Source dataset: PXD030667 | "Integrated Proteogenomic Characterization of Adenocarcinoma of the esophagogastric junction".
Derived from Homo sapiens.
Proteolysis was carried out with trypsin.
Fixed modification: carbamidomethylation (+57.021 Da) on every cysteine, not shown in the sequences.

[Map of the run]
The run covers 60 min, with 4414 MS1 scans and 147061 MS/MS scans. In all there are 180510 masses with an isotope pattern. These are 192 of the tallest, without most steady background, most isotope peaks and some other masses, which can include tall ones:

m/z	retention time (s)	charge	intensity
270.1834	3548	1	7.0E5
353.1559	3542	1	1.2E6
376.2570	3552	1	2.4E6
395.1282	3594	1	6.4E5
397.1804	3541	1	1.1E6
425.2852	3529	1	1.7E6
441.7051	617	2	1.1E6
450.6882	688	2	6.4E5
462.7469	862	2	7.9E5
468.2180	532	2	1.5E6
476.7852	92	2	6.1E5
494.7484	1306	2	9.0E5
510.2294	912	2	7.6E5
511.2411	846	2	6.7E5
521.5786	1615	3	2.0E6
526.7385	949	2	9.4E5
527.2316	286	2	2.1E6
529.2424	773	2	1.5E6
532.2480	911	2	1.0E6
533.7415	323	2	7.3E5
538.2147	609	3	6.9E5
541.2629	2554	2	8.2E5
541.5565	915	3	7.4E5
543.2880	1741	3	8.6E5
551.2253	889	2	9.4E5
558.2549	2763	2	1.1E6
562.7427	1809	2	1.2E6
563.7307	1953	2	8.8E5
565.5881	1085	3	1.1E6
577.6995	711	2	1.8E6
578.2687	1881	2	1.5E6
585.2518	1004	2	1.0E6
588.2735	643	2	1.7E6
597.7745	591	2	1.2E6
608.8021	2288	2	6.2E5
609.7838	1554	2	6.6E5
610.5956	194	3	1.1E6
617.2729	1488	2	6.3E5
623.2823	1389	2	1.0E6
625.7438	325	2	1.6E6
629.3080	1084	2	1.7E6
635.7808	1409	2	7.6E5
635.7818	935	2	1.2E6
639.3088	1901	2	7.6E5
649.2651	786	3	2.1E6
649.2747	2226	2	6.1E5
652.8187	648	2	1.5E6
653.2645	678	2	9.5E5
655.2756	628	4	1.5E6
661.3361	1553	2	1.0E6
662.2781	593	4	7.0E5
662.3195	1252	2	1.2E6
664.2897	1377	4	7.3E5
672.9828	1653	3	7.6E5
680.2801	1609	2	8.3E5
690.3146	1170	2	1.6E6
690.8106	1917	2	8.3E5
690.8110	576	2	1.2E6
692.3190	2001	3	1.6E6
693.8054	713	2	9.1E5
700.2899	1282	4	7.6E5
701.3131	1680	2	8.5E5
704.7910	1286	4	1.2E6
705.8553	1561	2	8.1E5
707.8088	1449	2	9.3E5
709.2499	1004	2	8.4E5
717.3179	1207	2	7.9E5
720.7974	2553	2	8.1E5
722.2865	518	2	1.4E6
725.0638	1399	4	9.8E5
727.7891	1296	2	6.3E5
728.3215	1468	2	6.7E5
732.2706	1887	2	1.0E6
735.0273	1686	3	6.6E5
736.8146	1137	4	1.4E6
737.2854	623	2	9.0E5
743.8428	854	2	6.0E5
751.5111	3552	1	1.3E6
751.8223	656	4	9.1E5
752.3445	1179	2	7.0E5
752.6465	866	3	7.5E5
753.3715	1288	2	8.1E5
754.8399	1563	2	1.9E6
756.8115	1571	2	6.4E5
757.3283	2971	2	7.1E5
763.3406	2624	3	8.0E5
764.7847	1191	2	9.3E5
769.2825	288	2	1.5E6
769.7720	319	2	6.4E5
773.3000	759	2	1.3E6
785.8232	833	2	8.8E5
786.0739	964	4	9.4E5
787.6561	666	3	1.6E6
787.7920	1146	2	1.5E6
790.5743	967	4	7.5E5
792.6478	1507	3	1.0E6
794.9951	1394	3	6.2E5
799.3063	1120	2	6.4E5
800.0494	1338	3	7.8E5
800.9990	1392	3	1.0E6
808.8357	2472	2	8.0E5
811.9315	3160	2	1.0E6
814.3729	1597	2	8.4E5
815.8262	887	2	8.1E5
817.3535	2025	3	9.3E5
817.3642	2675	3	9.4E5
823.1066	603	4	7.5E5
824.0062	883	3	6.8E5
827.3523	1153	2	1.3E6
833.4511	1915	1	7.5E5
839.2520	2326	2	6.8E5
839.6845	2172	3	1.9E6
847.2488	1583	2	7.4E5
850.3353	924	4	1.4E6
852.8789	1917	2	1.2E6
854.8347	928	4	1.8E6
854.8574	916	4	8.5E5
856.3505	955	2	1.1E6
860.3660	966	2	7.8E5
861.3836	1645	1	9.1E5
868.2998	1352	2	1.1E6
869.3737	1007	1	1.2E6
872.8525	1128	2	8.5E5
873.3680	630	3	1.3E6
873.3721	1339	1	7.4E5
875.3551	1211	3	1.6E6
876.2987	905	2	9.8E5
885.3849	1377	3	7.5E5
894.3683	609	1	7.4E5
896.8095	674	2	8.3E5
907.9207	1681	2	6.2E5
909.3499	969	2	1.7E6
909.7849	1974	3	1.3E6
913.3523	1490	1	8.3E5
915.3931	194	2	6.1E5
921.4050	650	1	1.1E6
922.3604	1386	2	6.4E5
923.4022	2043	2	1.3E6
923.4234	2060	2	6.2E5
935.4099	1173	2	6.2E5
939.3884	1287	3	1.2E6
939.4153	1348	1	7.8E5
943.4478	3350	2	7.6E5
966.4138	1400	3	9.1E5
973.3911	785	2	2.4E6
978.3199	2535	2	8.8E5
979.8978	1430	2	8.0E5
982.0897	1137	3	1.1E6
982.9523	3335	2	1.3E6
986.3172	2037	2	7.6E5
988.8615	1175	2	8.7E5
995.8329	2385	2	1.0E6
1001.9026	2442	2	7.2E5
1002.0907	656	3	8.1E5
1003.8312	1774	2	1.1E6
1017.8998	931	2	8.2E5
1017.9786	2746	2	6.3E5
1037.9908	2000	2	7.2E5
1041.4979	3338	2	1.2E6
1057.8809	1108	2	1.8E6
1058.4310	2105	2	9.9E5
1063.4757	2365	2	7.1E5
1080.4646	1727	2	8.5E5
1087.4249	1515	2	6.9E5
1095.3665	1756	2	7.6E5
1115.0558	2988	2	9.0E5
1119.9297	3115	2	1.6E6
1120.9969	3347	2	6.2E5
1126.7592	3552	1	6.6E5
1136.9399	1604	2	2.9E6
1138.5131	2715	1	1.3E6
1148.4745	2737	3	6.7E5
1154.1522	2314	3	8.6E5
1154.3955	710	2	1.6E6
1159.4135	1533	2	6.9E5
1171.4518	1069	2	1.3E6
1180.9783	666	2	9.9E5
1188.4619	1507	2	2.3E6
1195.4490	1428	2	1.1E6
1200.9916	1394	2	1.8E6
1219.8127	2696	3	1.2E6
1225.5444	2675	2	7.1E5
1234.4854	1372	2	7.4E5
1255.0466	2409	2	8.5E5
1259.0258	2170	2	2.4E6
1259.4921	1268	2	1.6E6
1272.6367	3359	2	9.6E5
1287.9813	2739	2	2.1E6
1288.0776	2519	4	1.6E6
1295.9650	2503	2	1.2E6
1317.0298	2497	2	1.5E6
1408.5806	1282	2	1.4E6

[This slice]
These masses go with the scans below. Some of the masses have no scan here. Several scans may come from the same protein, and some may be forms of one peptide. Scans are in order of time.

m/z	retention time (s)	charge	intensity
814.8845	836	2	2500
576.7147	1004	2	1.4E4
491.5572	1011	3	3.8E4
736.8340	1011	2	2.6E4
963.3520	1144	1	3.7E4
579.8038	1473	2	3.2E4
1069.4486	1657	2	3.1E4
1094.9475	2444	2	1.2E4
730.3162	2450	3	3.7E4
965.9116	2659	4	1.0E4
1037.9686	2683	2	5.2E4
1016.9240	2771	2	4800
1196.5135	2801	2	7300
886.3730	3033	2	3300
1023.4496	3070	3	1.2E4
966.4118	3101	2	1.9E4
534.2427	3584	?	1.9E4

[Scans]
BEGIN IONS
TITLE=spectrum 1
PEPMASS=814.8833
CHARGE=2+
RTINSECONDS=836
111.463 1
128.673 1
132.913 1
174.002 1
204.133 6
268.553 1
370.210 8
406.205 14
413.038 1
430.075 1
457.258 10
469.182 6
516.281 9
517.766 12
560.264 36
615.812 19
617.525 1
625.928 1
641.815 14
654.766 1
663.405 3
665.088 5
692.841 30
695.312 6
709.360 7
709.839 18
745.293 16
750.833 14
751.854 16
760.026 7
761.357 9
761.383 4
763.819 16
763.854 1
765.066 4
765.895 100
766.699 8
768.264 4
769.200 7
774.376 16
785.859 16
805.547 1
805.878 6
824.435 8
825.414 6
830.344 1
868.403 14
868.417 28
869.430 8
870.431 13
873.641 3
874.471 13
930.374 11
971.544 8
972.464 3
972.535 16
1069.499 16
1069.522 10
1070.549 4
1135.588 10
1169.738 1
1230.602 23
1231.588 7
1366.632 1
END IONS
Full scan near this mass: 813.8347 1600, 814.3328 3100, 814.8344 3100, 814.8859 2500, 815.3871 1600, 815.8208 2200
Peaks accounted for:
m/z 204.133: y_2
m/z 761.357: y_7
m/z 972.464: y_9
m/z 1069.499: y_10
m/z 560.264: b_4
m/z 868.417: b_7
m/z 370.210: y_4-H3PO4
m/z 874.471: y_9-H3PO4
m/z 971.544: y_10-H3PO4
m/z 1230.602: b_11-H3PO4
m/z 615.812: b_11-H3PO4++
m/z 692.841: b_13-H3PO4++
m/z 765.895: p-H3PO4++
m/z 805.878: p-H2O++
m/z 406.205: internal-PPNP
Sequence: RHEHPPNPPVS(+79.97)PGK [near certain]
Source protein: Activating transcription factor 7-interacting protein 1 (ATF7IP, Q6VMQ6)

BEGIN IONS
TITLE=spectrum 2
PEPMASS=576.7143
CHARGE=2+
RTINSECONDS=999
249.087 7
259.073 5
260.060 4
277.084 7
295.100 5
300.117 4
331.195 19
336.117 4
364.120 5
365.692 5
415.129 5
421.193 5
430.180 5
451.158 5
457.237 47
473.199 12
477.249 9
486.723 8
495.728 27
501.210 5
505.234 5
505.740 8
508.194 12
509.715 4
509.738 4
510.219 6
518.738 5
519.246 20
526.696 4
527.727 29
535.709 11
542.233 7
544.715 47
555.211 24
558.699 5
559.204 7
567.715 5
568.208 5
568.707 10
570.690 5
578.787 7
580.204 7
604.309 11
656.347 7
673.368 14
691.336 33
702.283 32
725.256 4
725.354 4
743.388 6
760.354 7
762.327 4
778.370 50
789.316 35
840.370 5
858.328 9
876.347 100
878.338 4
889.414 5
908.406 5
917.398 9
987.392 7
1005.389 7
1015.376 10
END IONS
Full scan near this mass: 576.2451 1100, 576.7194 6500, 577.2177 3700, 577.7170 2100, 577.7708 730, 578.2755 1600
Peaks accounted for:
m/z 331.195: y_3
m/z 555.211: y_5
m/z 702.283: y_6
m/z 789.316: y_7
m/z 876.347: y_8
m/z 1005.389: y_9
m/z 277.084: b_2
m/z 364.120: b_3
m/z 457.237: y_5-H3PO4
m/z 604.309: y_6-H3PO4
m/z 691.336: y_7-H3PO4
m/z 778.370: y_8-H3PO4
m/z 858.328: y_8-H2O
m/z 987.392: y_9-H2O
m/z 259.073: b_2-H2O
m/z 300.117: b_3-CH4SO
m/z 580.204: b_5-H2O
m/z 249.087: a_2
m/z 336.117: a_3
m/z 527.727: p-H3PO4++
m/z 544.715: p-CH4SO++
m/z 567.715: p-H2O++
m/z 568.208: p-NH3++
Sequence: M(+15.99)ESSFGS(+79.97)PSK [near certain]
Source protein: Activating transcription factor 7-interacting protein 1 (ATF7IP, Q6VMQ6)

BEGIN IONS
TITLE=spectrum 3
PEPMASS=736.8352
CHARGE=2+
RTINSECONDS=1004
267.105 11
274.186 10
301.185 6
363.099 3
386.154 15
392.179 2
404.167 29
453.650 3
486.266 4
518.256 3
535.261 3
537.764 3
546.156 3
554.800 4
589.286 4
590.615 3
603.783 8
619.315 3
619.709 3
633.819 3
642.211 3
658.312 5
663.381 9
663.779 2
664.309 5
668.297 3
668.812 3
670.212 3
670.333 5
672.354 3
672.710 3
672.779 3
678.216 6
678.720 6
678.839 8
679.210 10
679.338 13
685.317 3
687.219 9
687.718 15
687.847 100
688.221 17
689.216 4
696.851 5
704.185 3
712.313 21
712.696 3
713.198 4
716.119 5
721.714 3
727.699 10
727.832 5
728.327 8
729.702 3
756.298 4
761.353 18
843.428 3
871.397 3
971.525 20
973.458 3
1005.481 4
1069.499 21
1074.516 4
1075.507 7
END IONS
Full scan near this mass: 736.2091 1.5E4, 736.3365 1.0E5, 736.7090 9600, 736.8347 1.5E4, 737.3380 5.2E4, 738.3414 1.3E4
Compared with scan 1, this peptide measures about 156.10 Da lighter. Recurring here: scan 1's y_7 and y_10. Shifted by that mass: that scan's b_4 to 404.167 (b_3 here), b_7 to 712.313 (b_6 here).
Peaks accounted for:
m/z 301.185: y_3
m/z 664.309: y_6
m/z 761.353: y_7
m/z 1069.499: y_10
m/z 535.261: y_10++
m/z 603.783: y_11++
m/z 668.297: y_12++
m/z 267.105: b_2
m/z 404.167: b_3
m/z 712.313: b_6
m/z 1005.481: b_9
m/z 663.779: b_12++
m/z 663.381: y_7-H3PO4
m/z 971.525: y_10-H3PO4
m/z 486.266: y_10-H3PO4++
m/z 554.800: y_11-H3PO4++
m/z 619.315: y_12-H3PO4++
m/z 386.154: b_3-H2O
m/z 1074.516: b_10-H3PO4
m/z 537.764: b_10-H3PO4++
m/z 687.847: p-H3PO4++
m/z 727.832: p-H2O++
m/z 728.327: p-NH3++
Sequence: HEHPPNPPVS(+79.97)PGK [near certain]
Source protein: Activating transcription factor 7-interacting protein 1 (ATF7IP, Q6VMQ6)

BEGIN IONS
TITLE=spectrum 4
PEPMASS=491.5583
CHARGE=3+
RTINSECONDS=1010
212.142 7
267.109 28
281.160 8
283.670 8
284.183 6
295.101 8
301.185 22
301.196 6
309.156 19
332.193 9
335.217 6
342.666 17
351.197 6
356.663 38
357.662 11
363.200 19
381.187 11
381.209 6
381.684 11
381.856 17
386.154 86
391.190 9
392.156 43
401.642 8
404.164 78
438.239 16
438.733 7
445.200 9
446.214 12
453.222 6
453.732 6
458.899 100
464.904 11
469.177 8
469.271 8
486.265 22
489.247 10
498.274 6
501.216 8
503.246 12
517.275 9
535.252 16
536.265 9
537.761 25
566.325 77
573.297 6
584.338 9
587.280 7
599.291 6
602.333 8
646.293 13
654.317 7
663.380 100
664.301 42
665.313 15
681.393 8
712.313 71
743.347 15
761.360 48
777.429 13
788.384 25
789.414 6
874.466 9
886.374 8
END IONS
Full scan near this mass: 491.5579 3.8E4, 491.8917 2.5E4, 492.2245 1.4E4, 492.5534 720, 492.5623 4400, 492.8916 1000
Same neutral mass as scan 3, in a different charge state and at about the same time. Recurring here: scan 3's b_2, b_3, b_6, y_3, y_6, y_7 and y_10++.
Peaks accounted for:
m/z 301.185: y_3
m/z 664.301: y_6
m/z 761.360: y_7
m/z 381.187: y_7++
m/z 535.252: y_10++
m/z 267.109: b_2
m/z 404.164: b_3
m/z 501.216: b_4
m/z 712.313: b_6
m/z 356.663: b_6++
m/z 503.246: b_9++
m/z 469.271: y_5-H3PO4
m/z 566.325: y_6-H3PO4
m/z 646.293: y_6-H2O
m/z 283.670: y_6-H3PO4++
m/z 663.380: y_7-H3PO4
m/z 743.347: y_7-H2O
m/z 332.193: y_7-H3PO4++
m/z 777.429: y_8-H3PO4
m/z 874.466: y_9-H3PO4
m/z 486.265: y_10-H3PO4++
m/z 386.154: b_3-H2O
m/z 445.200: b_8-NH3++
m/z 537.761: b_10-H3PO4++
m/z 458.899: p-H3PO4+++
m/z 309.156: internal-PPN
m/z 446.214: internal-HPPN
Sequence: HEHPPNPPVS(+79.97)PGK [near certain]
Source protein: Activating transcription factor 7-interacting protein 1 (ATF7IP, Q6VMQ6)

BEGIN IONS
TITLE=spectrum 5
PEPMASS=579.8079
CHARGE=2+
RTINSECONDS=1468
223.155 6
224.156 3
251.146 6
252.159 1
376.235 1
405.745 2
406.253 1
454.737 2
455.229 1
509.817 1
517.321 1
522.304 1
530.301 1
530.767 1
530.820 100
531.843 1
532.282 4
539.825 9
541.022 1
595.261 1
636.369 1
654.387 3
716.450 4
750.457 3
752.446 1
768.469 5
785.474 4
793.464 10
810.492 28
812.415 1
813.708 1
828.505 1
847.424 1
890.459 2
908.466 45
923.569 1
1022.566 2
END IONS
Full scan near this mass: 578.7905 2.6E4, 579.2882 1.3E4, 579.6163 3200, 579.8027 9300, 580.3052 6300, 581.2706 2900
Peaks accounted for:
m/z 908.466: y_7
m/z 454.737: y_7++
m/z 251.146: b_2
m/z 716.450: b_6
m/z 810.492: y_7-H3PO4
m/z 890.459: y_7-H2O
m/z 405.745: y_7-H3PO4++
m/z 923.569: y_8-H3PO4
m/z 785.474: b_7-H3PO4
m/z 223.155: a_2
m/z 530.820: p-H3PO4++
Sequence: HLPLRVS(+79.97)TR [very likely] / HLPLRVST(+79.97)R [long shot]
Source protein: Scavenger receptor cysteine-rich type 1 protein M160 (CD163L1, Q9NR16)

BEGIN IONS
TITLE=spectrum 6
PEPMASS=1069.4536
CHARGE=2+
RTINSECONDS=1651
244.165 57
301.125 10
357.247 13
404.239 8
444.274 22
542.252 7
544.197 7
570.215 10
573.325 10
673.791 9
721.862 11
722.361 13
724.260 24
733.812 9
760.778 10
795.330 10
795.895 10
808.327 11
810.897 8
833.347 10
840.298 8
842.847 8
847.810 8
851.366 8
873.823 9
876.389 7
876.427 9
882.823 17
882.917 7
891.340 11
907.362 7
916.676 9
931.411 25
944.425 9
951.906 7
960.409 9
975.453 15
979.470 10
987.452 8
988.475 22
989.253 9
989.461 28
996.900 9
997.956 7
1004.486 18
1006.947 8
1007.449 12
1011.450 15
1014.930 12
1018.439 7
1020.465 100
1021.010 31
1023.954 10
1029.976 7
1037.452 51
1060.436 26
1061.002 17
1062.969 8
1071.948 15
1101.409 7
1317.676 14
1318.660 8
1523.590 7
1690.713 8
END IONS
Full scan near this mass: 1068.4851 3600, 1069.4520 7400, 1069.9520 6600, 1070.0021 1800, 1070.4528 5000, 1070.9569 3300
Peaks accounted for:
m/z 244.165: y_2
m/z 357.247: y_3
m/z 444.274: y_4
m/z 573.325: y_5
m/z 876.427: y_8
m/z 1004.486: y_9
m/z 931.411: y_17++
m/z 847.810: b_15++
m/z 891.340: b_16++
m/z 987.452: y_9-NH3
m/z 733.812: y_13-NH3++
m/z 721.862: y_14-H3PO4++
m/z 724.260: b_7-H3PO4
m/z 882.823: b_16-NH3++
m/z 1020.465: p-H3PO4++
m/z 1037.452: p-CH4SO++
m/z 1060.436: p-H2O++
m/z 722.361: y_14-H3PO4++ 13C
Sequence: M(+15.99)ESSFGS(+79.97)PSKQESSESLPK [likely] / M(+15.99)ESSFGSPS(+79.97)KQESSESLPK [long shot]
Source protein: Activating transcription factor 7-interacting protein 1 (ATF7IP, Q6VMQ6)

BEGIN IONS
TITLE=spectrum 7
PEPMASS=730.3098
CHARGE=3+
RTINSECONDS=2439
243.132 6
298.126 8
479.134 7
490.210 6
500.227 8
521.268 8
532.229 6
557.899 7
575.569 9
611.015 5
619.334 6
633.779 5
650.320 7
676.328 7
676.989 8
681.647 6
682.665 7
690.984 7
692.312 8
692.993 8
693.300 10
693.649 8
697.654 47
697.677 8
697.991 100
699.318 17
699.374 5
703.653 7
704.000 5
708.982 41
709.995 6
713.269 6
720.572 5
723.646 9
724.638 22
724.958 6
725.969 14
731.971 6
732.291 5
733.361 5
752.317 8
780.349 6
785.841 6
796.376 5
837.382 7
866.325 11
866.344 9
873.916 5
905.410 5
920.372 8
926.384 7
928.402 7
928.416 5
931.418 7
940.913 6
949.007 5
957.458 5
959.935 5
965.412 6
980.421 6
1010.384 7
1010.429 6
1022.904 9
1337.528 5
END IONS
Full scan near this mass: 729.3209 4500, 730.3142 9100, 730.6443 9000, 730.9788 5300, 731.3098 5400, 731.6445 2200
Peaks accounted for:
m/z 521.268: y_4
m/z 650.320: y_5
m/z 926.384: y_7
m/z 532.229: y_8++
m/z 866.344: b_7
m/z 490.210: b_8++
m/z 500.227: y_8-CH4SO++
m/z 785.841: b_13-H3PO4++
m/z 697.654: p-H3PO4+++
m/z 708.982: p-CH4SO+++
m/z 724.638: p-NH3+++
m/z 697.991: p-H3PO4+++ 13C
Sequence: RGS(+79.97)LEENLFHEM(+15.99)ETCLK [very likely]
Source protein: Scavenger receptor cysteine-rich type 1 protein M160 (CD163L1, Q9NR16)

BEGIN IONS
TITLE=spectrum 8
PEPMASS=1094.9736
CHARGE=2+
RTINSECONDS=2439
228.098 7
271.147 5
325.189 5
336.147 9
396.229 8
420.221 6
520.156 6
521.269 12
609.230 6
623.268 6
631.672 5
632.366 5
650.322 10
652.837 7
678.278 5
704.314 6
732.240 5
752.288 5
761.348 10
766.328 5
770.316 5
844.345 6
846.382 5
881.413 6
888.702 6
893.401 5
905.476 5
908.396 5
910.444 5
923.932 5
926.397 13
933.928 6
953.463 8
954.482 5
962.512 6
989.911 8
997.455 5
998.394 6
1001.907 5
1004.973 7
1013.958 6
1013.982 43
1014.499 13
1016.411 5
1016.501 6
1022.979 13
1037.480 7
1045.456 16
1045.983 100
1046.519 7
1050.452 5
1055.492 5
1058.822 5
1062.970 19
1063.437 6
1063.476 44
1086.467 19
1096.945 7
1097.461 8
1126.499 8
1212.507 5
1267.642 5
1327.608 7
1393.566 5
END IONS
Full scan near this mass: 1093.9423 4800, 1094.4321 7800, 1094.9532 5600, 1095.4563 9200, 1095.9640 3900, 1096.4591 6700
Same neutral mass as scan 7, in a different charge state and at about the same time. The peaks in common include scan 7's y_4, y_5 and y_7.
Peaks accounted for:
m/z 420.221: y_3
m/z 521.269: y_4
m/z 650.322: y_5
m/z 926.397: y_7
m/z 1063.437: y_8
m/z 752.288: b_6
m/z 1126.499: b_9
m/z 770.316: b_12++
m/z 908.396: y_7-H2O
m/z 1045.456: y_8-H2O
m/z 396.229: b_4-H3PO4
m/z 623.268: b_10-H2O++
m/z 1045.983: p-H3PO4++
m/z 1062.970: p-CH4SO++
m/z 1086.467: p-NH3++
m/z 1063.476: p-CH4SO++ 13C
Sequence: RGS(+79.97)LEENLFHEM(+15.99)ETCLK [very likely]
Source protein: Scavenger receptor cysteine-rich type 1 protein M160 (CD163L1, Q9NR16)

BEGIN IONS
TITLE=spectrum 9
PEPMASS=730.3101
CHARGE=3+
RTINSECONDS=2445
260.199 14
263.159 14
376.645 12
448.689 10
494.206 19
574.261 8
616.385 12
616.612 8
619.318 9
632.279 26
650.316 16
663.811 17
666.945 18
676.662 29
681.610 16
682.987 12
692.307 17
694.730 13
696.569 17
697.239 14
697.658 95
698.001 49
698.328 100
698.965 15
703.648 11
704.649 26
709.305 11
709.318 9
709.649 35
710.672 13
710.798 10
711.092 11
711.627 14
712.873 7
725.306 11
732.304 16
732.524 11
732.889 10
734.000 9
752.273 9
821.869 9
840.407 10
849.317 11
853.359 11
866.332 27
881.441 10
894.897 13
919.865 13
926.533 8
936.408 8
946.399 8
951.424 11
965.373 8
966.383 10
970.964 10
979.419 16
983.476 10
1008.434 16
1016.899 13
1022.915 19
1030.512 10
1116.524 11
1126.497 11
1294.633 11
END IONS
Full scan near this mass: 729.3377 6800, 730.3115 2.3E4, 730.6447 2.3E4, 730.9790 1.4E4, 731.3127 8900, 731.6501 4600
Peaks accounted for:
m/z 260.199: y_2
m/z 650.316: y_5
m/z 1016.899: y_16++
m/z 494.206: b_4
m/z 376.645: b_6++
m/z 866.332: b_7
m/z 979.419: b_8
m/z 1126.497: b_9
m/z 632.279: b_10++
m/z 965.373: b_15++
m/z 710.798: y_11-NH3++
m/z 849.317: b_7-NH3
m/z 881.441: b_8-H3PO4
m/z 1294.633: b_11-H3PO4
m/z 951.424: a_8
m/z 697.658: p-H3PO4+++
Sequence: RGS(+79.97)LEENLFHEM(+15.99)ETCLK [near certain]
Source protein: Scavenger receptor cysteine-rich type 1 protein M160 (CD163L1, Q9NR16)

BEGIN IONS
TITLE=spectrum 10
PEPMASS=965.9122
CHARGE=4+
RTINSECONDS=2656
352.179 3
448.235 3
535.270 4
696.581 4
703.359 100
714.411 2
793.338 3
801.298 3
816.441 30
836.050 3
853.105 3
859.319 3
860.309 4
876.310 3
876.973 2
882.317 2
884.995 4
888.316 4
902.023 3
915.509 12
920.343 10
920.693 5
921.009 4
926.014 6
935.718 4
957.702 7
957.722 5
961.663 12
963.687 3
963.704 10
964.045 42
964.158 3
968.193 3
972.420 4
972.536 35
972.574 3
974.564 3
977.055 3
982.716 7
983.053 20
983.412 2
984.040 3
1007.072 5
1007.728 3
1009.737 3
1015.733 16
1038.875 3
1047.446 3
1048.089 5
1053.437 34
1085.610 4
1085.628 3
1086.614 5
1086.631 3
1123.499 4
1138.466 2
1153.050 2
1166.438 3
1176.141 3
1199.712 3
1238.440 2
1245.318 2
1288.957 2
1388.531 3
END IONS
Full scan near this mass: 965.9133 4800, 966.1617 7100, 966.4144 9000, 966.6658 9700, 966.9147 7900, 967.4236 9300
Peaks accounted for:
m/z 448.235: y_4
m/z 535.270: y_5
m/z 703.359: y_7
m/z 352.179: y_7++
m/z 816.441: y_8
m/z 915.509: y_9
m/z 972.536: y_10
m/z 1085.628: y_11
m/z 859.319: b_23+++
m/z 888.316: b_24+++
m/z 1388.531: b_25++
m/z 926.014: b_25+++
m/z 963.704: b_26+++
m/z 982.716: b_27+++
m/z 1015.733: b_28+++
m/z 1053.437: b_29+++
m/z 1138.466: b_32+++
m/z 961.663: p-NH3++++
m/z 983.053: b_27+++ 13C
m/z 1086.631: y_11 13C
Sequence: EDPHGTRTSDDT(+79.97)PNHGCEDASDTSLLGVLPASEATK [long shot] / EDPHGTRTSDDTPNHGCEDAS(+79.97)DTSLLGVLPASEATK [long shot] / EDPHGTRTSDDTPNHGCEDASDTS(+79.97)LLGVLPASEATK [long shot] / EDPHGTRTS(+79.97)DDTPNHGCEDASDTSLLGVLPASEATK [long shot]
Source protein: Scavenger receptor cysteine-rich type 1 protein M160 (CD163L1, Q9NR16), if the peptide is right

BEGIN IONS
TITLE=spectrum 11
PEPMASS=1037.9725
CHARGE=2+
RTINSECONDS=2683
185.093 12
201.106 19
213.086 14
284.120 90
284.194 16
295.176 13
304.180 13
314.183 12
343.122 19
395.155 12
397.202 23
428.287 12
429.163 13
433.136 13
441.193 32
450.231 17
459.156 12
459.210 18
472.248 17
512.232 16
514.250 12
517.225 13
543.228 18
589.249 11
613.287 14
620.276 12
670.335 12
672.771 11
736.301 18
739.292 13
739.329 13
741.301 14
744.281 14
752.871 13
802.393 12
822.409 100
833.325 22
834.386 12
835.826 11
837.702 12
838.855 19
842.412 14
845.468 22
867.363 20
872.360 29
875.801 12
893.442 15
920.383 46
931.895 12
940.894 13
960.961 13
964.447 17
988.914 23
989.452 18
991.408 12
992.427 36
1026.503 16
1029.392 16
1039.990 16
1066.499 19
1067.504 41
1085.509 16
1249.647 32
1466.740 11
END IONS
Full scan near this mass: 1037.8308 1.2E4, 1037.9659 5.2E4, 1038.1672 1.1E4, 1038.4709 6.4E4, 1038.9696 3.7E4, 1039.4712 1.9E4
Peaks accounted for: -
Sequence: no peptide assigned

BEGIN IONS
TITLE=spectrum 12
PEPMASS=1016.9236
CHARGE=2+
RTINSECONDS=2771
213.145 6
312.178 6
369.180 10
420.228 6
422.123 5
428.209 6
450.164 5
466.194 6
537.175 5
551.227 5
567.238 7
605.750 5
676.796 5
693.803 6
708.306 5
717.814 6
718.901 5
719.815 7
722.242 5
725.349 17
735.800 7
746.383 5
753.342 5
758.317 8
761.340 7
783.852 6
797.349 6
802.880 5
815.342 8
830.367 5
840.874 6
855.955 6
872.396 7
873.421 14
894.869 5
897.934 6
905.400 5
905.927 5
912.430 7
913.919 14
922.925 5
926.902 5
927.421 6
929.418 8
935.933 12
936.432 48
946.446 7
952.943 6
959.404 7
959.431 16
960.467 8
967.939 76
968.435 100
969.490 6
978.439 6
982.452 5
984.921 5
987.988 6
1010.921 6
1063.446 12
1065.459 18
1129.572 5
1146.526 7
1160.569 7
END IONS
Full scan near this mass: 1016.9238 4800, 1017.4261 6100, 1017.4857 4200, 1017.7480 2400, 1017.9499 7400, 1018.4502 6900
Peaks accounted for:
m/z 420.228: y_3
m/z 797.349: y_6
m/z 1063.446: y_8
m/z 783.852: y_12++
m/z 1146.526: y_9-CH4SO
m/z 369.180: b_4-H3PO4
m/z 725.349: b_7-H3PO4
m/z 758.317: b_13-H3PO4++
m/z 894.869: b_15-H3PO4++
m/z 967.939: p-H3PO4++
m/z 984.921: p-CH4SO++
m/z 968.435: p-H3PO4++ 13C
Sequence: GS(+79.97)LEENLFHEM(+15.99)ETCLK [toss-up]
Source protein: Scavenger receptor cysteine-rich type 1 protein M160 (CD163L1, Q9NR16), if the peptide is right

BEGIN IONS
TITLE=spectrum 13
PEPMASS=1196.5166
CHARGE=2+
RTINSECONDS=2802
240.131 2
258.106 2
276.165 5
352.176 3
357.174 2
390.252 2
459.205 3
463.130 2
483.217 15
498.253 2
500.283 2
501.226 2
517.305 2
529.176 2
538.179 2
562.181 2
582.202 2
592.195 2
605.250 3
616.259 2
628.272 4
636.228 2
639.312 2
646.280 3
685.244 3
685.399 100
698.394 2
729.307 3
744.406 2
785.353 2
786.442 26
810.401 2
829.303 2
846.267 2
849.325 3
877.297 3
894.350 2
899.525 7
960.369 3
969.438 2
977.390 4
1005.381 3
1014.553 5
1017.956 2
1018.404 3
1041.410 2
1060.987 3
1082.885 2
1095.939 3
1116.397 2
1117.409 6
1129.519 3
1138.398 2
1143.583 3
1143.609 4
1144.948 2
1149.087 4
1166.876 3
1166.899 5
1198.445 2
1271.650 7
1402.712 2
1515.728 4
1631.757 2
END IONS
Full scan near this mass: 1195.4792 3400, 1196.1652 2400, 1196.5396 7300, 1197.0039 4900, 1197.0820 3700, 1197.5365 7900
Peaks accounted for:
m/z 276.165: y_2
m/z 517.305: y_4
m/z 685.399: y_6
m/z 786.442: y_7
m/z 899.525: y_8
m/z 1014.553: y_9
m/z 1143.609: y_10
m/z 1271.650: y_11
m/z 1515.728: y_13
m/z 969.438: y_17++
m/z 877.297: b_8
m/z 500.283: y_4-NH3
m/z 1060.987: y_19-NH3++
m/z 357.174: b_4-H3PO4
m/z 501.226: b_6-H3PO4
m/z 894.350: b_9-H3PO4
m/z 258.106: internal-EQ
m/z 459.205: internal-EDLT
Sequence: S(+79.97)SSLGSYDDEQEDLTPAQLTR [long shot] / SSS(+79.97)LGSYDDEQEDLTPAQLTR [long shot] / SSSLGS(+79.97)YDDEQEDLTPAQLTR [long shot] / SS(+79.97)SLGSYDDEQEDLTPAQLTR [long shot]
Source protein: Protein FAM13A (FAM13A, O94988)

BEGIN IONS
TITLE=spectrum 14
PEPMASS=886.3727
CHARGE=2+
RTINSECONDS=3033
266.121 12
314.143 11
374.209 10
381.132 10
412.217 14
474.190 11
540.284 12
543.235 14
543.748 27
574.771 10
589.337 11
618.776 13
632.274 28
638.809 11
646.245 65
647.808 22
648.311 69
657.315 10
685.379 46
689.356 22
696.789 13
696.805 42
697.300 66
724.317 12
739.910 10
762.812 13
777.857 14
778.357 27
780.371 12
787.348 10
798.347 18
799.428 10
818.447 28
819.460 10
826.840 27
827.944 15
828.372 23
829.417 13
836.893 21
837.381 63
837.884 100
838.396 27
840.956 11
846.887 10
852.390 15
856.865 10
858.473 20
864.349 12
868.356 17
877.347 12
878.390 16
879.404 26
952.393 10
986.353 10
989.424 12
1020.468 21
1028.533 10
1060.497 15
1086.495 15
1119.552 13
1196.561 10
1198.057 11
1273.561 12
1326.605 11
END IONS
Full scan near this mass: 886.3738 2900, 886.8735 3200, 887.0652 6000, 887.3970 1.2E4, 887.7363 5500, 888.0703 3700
Peaks accounted for:
m/z 646.245: y_5
m/z 381.132: b_3
m/z 632.274: b_10++
m/z 696.805: b_11++
m/z 826.840: b_13++
m/z 1028.533: b_9-H3PO4
m/z 647.808: b_11-H3PO4++
m/z 777.857: b_13-H3PO4++
m/z 837.381: p-H3PO4++
m/z 697.300: b_11++ 13C
m/z 837.884: p-H3PO4++ 13C
Sequence: RGS(+79.97)LEENLFHEMET [long shot]
Source protein: Scavenger receptor cysteine-rich type 1 protein M160 (CD163L1, Q9NR16), if the peptide is right

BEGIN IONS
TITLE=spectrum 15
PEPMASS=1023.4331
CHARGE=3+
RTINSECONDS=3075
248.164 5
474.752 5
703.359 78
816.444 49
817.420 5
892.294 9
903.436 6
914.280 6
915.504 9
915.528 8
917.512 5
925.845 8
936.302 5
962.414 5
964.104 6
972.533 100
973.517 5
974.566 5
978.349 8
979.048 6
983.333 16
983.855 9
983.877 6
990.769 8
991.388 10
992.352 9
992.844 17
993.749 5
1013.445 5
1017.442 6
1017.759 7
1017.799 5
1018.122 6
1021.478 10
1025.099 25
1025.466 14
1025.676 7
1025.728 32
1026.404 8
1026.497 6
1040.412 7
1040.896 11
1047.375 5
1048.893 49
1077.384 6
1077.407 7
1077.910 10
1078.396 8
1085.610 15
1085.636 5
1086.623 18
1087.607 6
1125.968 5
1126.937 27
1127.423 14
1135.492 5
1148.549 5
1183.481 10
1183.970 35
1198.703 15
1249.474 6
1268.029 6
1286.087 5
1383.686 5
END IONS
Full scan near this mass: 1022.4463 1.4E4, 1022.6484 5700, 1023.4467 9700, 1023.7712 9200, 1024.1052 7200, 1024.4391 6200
Peaks accounted for:
m/z 248.164: y_2
m/z 703.359: y_7
m/z 816.444: y_8
m/z 915.504: y_9
m/z 972.533: y_10
m/z 1085.610: y_11
m/z 1198.703: y_12
m/z 892.294: b_16++
m/z 992.352: b_18++
m/z 1048.893: b_19++
m/z 1077.407: b_20++
m/z 1126.937: b_21++
m/z 1183.481: b_22++
m/z 983.333: b_18-H2O++
m/z 983.855: b_18-NH3++
m/z 990.769: p-H3PO4+++
m/z 1017.442: p-H2O+++
m/z 1017.759: p-NH3+++
m/z 1077.910: b_20++ 13C
Sequence: TSDDT(+79.97)PNHGCEDASDTSLLGVLPASEATK [toss-up] / T(+79.97)SDDTPNHGCEDASDTSLLGVLPASEATK [long shot] / TS(+79.97)DDTPNHGCEDASDTSLLGVLPASEATK [long shot] / TSDDTPNHGCEDAS(+79.97)DTSLLGVLPASEATK [long shot]
Source protein: Scavenger receptor cysteine-rich type 1 protein M160 (CD163L1, Q9NR16)

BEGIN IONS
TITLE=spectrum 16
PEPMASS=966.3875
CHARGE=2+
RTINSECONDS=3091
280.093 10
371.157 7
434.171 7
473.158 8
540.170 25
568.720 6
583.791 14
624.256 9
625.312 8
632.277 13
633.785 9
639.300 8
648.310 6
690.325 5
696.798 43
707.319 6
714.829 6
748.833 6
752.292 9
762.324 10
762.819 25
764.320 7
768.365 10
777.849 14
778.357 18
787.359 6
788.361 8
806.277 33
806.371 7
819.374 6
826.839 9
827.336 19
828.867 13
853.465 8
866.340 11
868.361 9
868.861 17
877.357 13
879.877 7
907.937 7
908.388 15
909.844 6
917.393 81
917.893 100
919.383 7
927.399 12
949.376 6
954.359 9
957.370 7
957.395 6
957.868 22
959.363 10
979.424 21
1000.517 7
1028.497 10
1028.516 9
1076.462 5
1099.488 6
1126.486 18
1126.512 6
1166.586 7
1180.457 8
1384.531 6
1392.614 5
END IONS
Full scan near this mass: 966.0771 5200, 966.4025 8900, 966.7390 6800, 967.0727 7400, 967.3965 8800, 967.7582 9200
Compared with scan 9, this peptide measures about 257.15 Da lighter. The peaks in common include that scan's b_7, b_8, b_9 and b_10++.
Peaks accounted for:
m/z 280.093: y_2
m/z 540.170: y_4
m/z 806.277: y_6
m/z 1180.457: y_9
m/z 752.292: b_6
m/z 866.340: b_7
m/z 979.424: b_8
m/z 1126.486: b_9
m/z 632.277: b_10++
m/z 1392.614: b_11
m/z 696.798: b_11++
m/z 762.324: b_12++
m/z 826.839: b_13++
m/z 877.357: b_14++
m/z 768.365: b_7-H3PO4
m/z 1028.516: b_9-H3PO4
m/z 777.849: b_13-H3PO4++
m/z 868.361: b_14-H2O++
m/z 868.861: b_14-NH3++
m/z 917.393: p-H3PO4++
m/z 957.370: p-H2O++
m/z 957.868: p-NH3++
m/z 778.357: b_13-H3PO4++ 13C
m/z 917.893: p-H3PO4++ 13C
Sequence: RGS(+79.97)LEENLFHEMETC [near certain]
Source protein: Scavenger receptor cysteine-rich type 1 protein M160 (CD163L1, Q9NR16)

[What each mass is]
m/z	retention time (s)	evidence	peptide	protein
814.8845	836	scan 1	RHEHPPNPPVS(+79.97)PGK	ATF7IP
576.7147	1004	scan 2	M(+15.99)ESSFGS(+79.97)PSK	ATF7IP
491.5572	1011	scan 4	HEHPPNPPVS(+79.97)PGK	ATF7IP
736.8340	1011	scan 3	HEHPPNPPVS(+79.97)PGK	ATF7IP
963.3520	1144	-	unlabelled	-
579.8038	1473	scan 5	HLPLRVS(+79.97)TR (site uncertain)	CD163L1
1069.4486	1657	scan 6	M(+15.99)ESSFGS(+79.97)PSKQESSESLPK (site uncertain)	ATF7IP
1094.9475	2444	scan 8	RGS(+79.97)LEENLFHEM(+15.99)ETCLK	CD163L1
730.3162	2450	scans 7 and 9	RGS(+79.97)LEENLFHEM(+15.99)ETCLK	CD163L1
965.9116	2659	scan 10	EDPHGTRTSDDT(+79.97)PNHGCEDASDTSLLGVLPASEATK (only a guess)	CD163L1, if the peptide is right
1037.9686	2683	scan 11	unlabelled	-
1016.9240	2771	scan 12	GS(+79.97)LEENLFHEM(+15.99)ETCLK (uncertain)	CD163L1, if the peptide is right
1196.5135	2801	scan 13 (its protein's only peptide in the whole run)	S(+79.97)SSLGSYDDEQEDLTPAQLTR (site uncertain)	FAM13A (rests on one peptide)
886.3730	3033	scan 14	RGS(+79.97)LEENLFHEMET (only a guess)	CD163L1, if the peptide is right
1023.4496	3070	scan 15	TSDDT(+79.97)PNHGCEDASDTSLLGVLPASEATK (site uncertain)	CD163L1
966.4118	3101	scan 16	RGS(+79.97)LEENLFHEMETC	CD163L1
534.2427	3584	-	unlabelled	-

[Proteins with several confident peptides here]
- Scans 1, 2, 3, 4 and 6: 4 peptides of Activating transcription factor 7-interacting protein 1 (ATF7IP, Q6VMQ6). These scans cover residues 471-489 and 663-676 of its 1270 residues.
- Scans 5, 7, 8, 9, 15 and 16: 4 peptides of Scavenger receptor cysteine-rich type 1 protein M160 (CD163L1, Q9NR16). These scans cover residues 1390-1398, 1400-1416 and 1425-1453 of its 1453 residues. Scans 10, 12 and 14 may belong here too.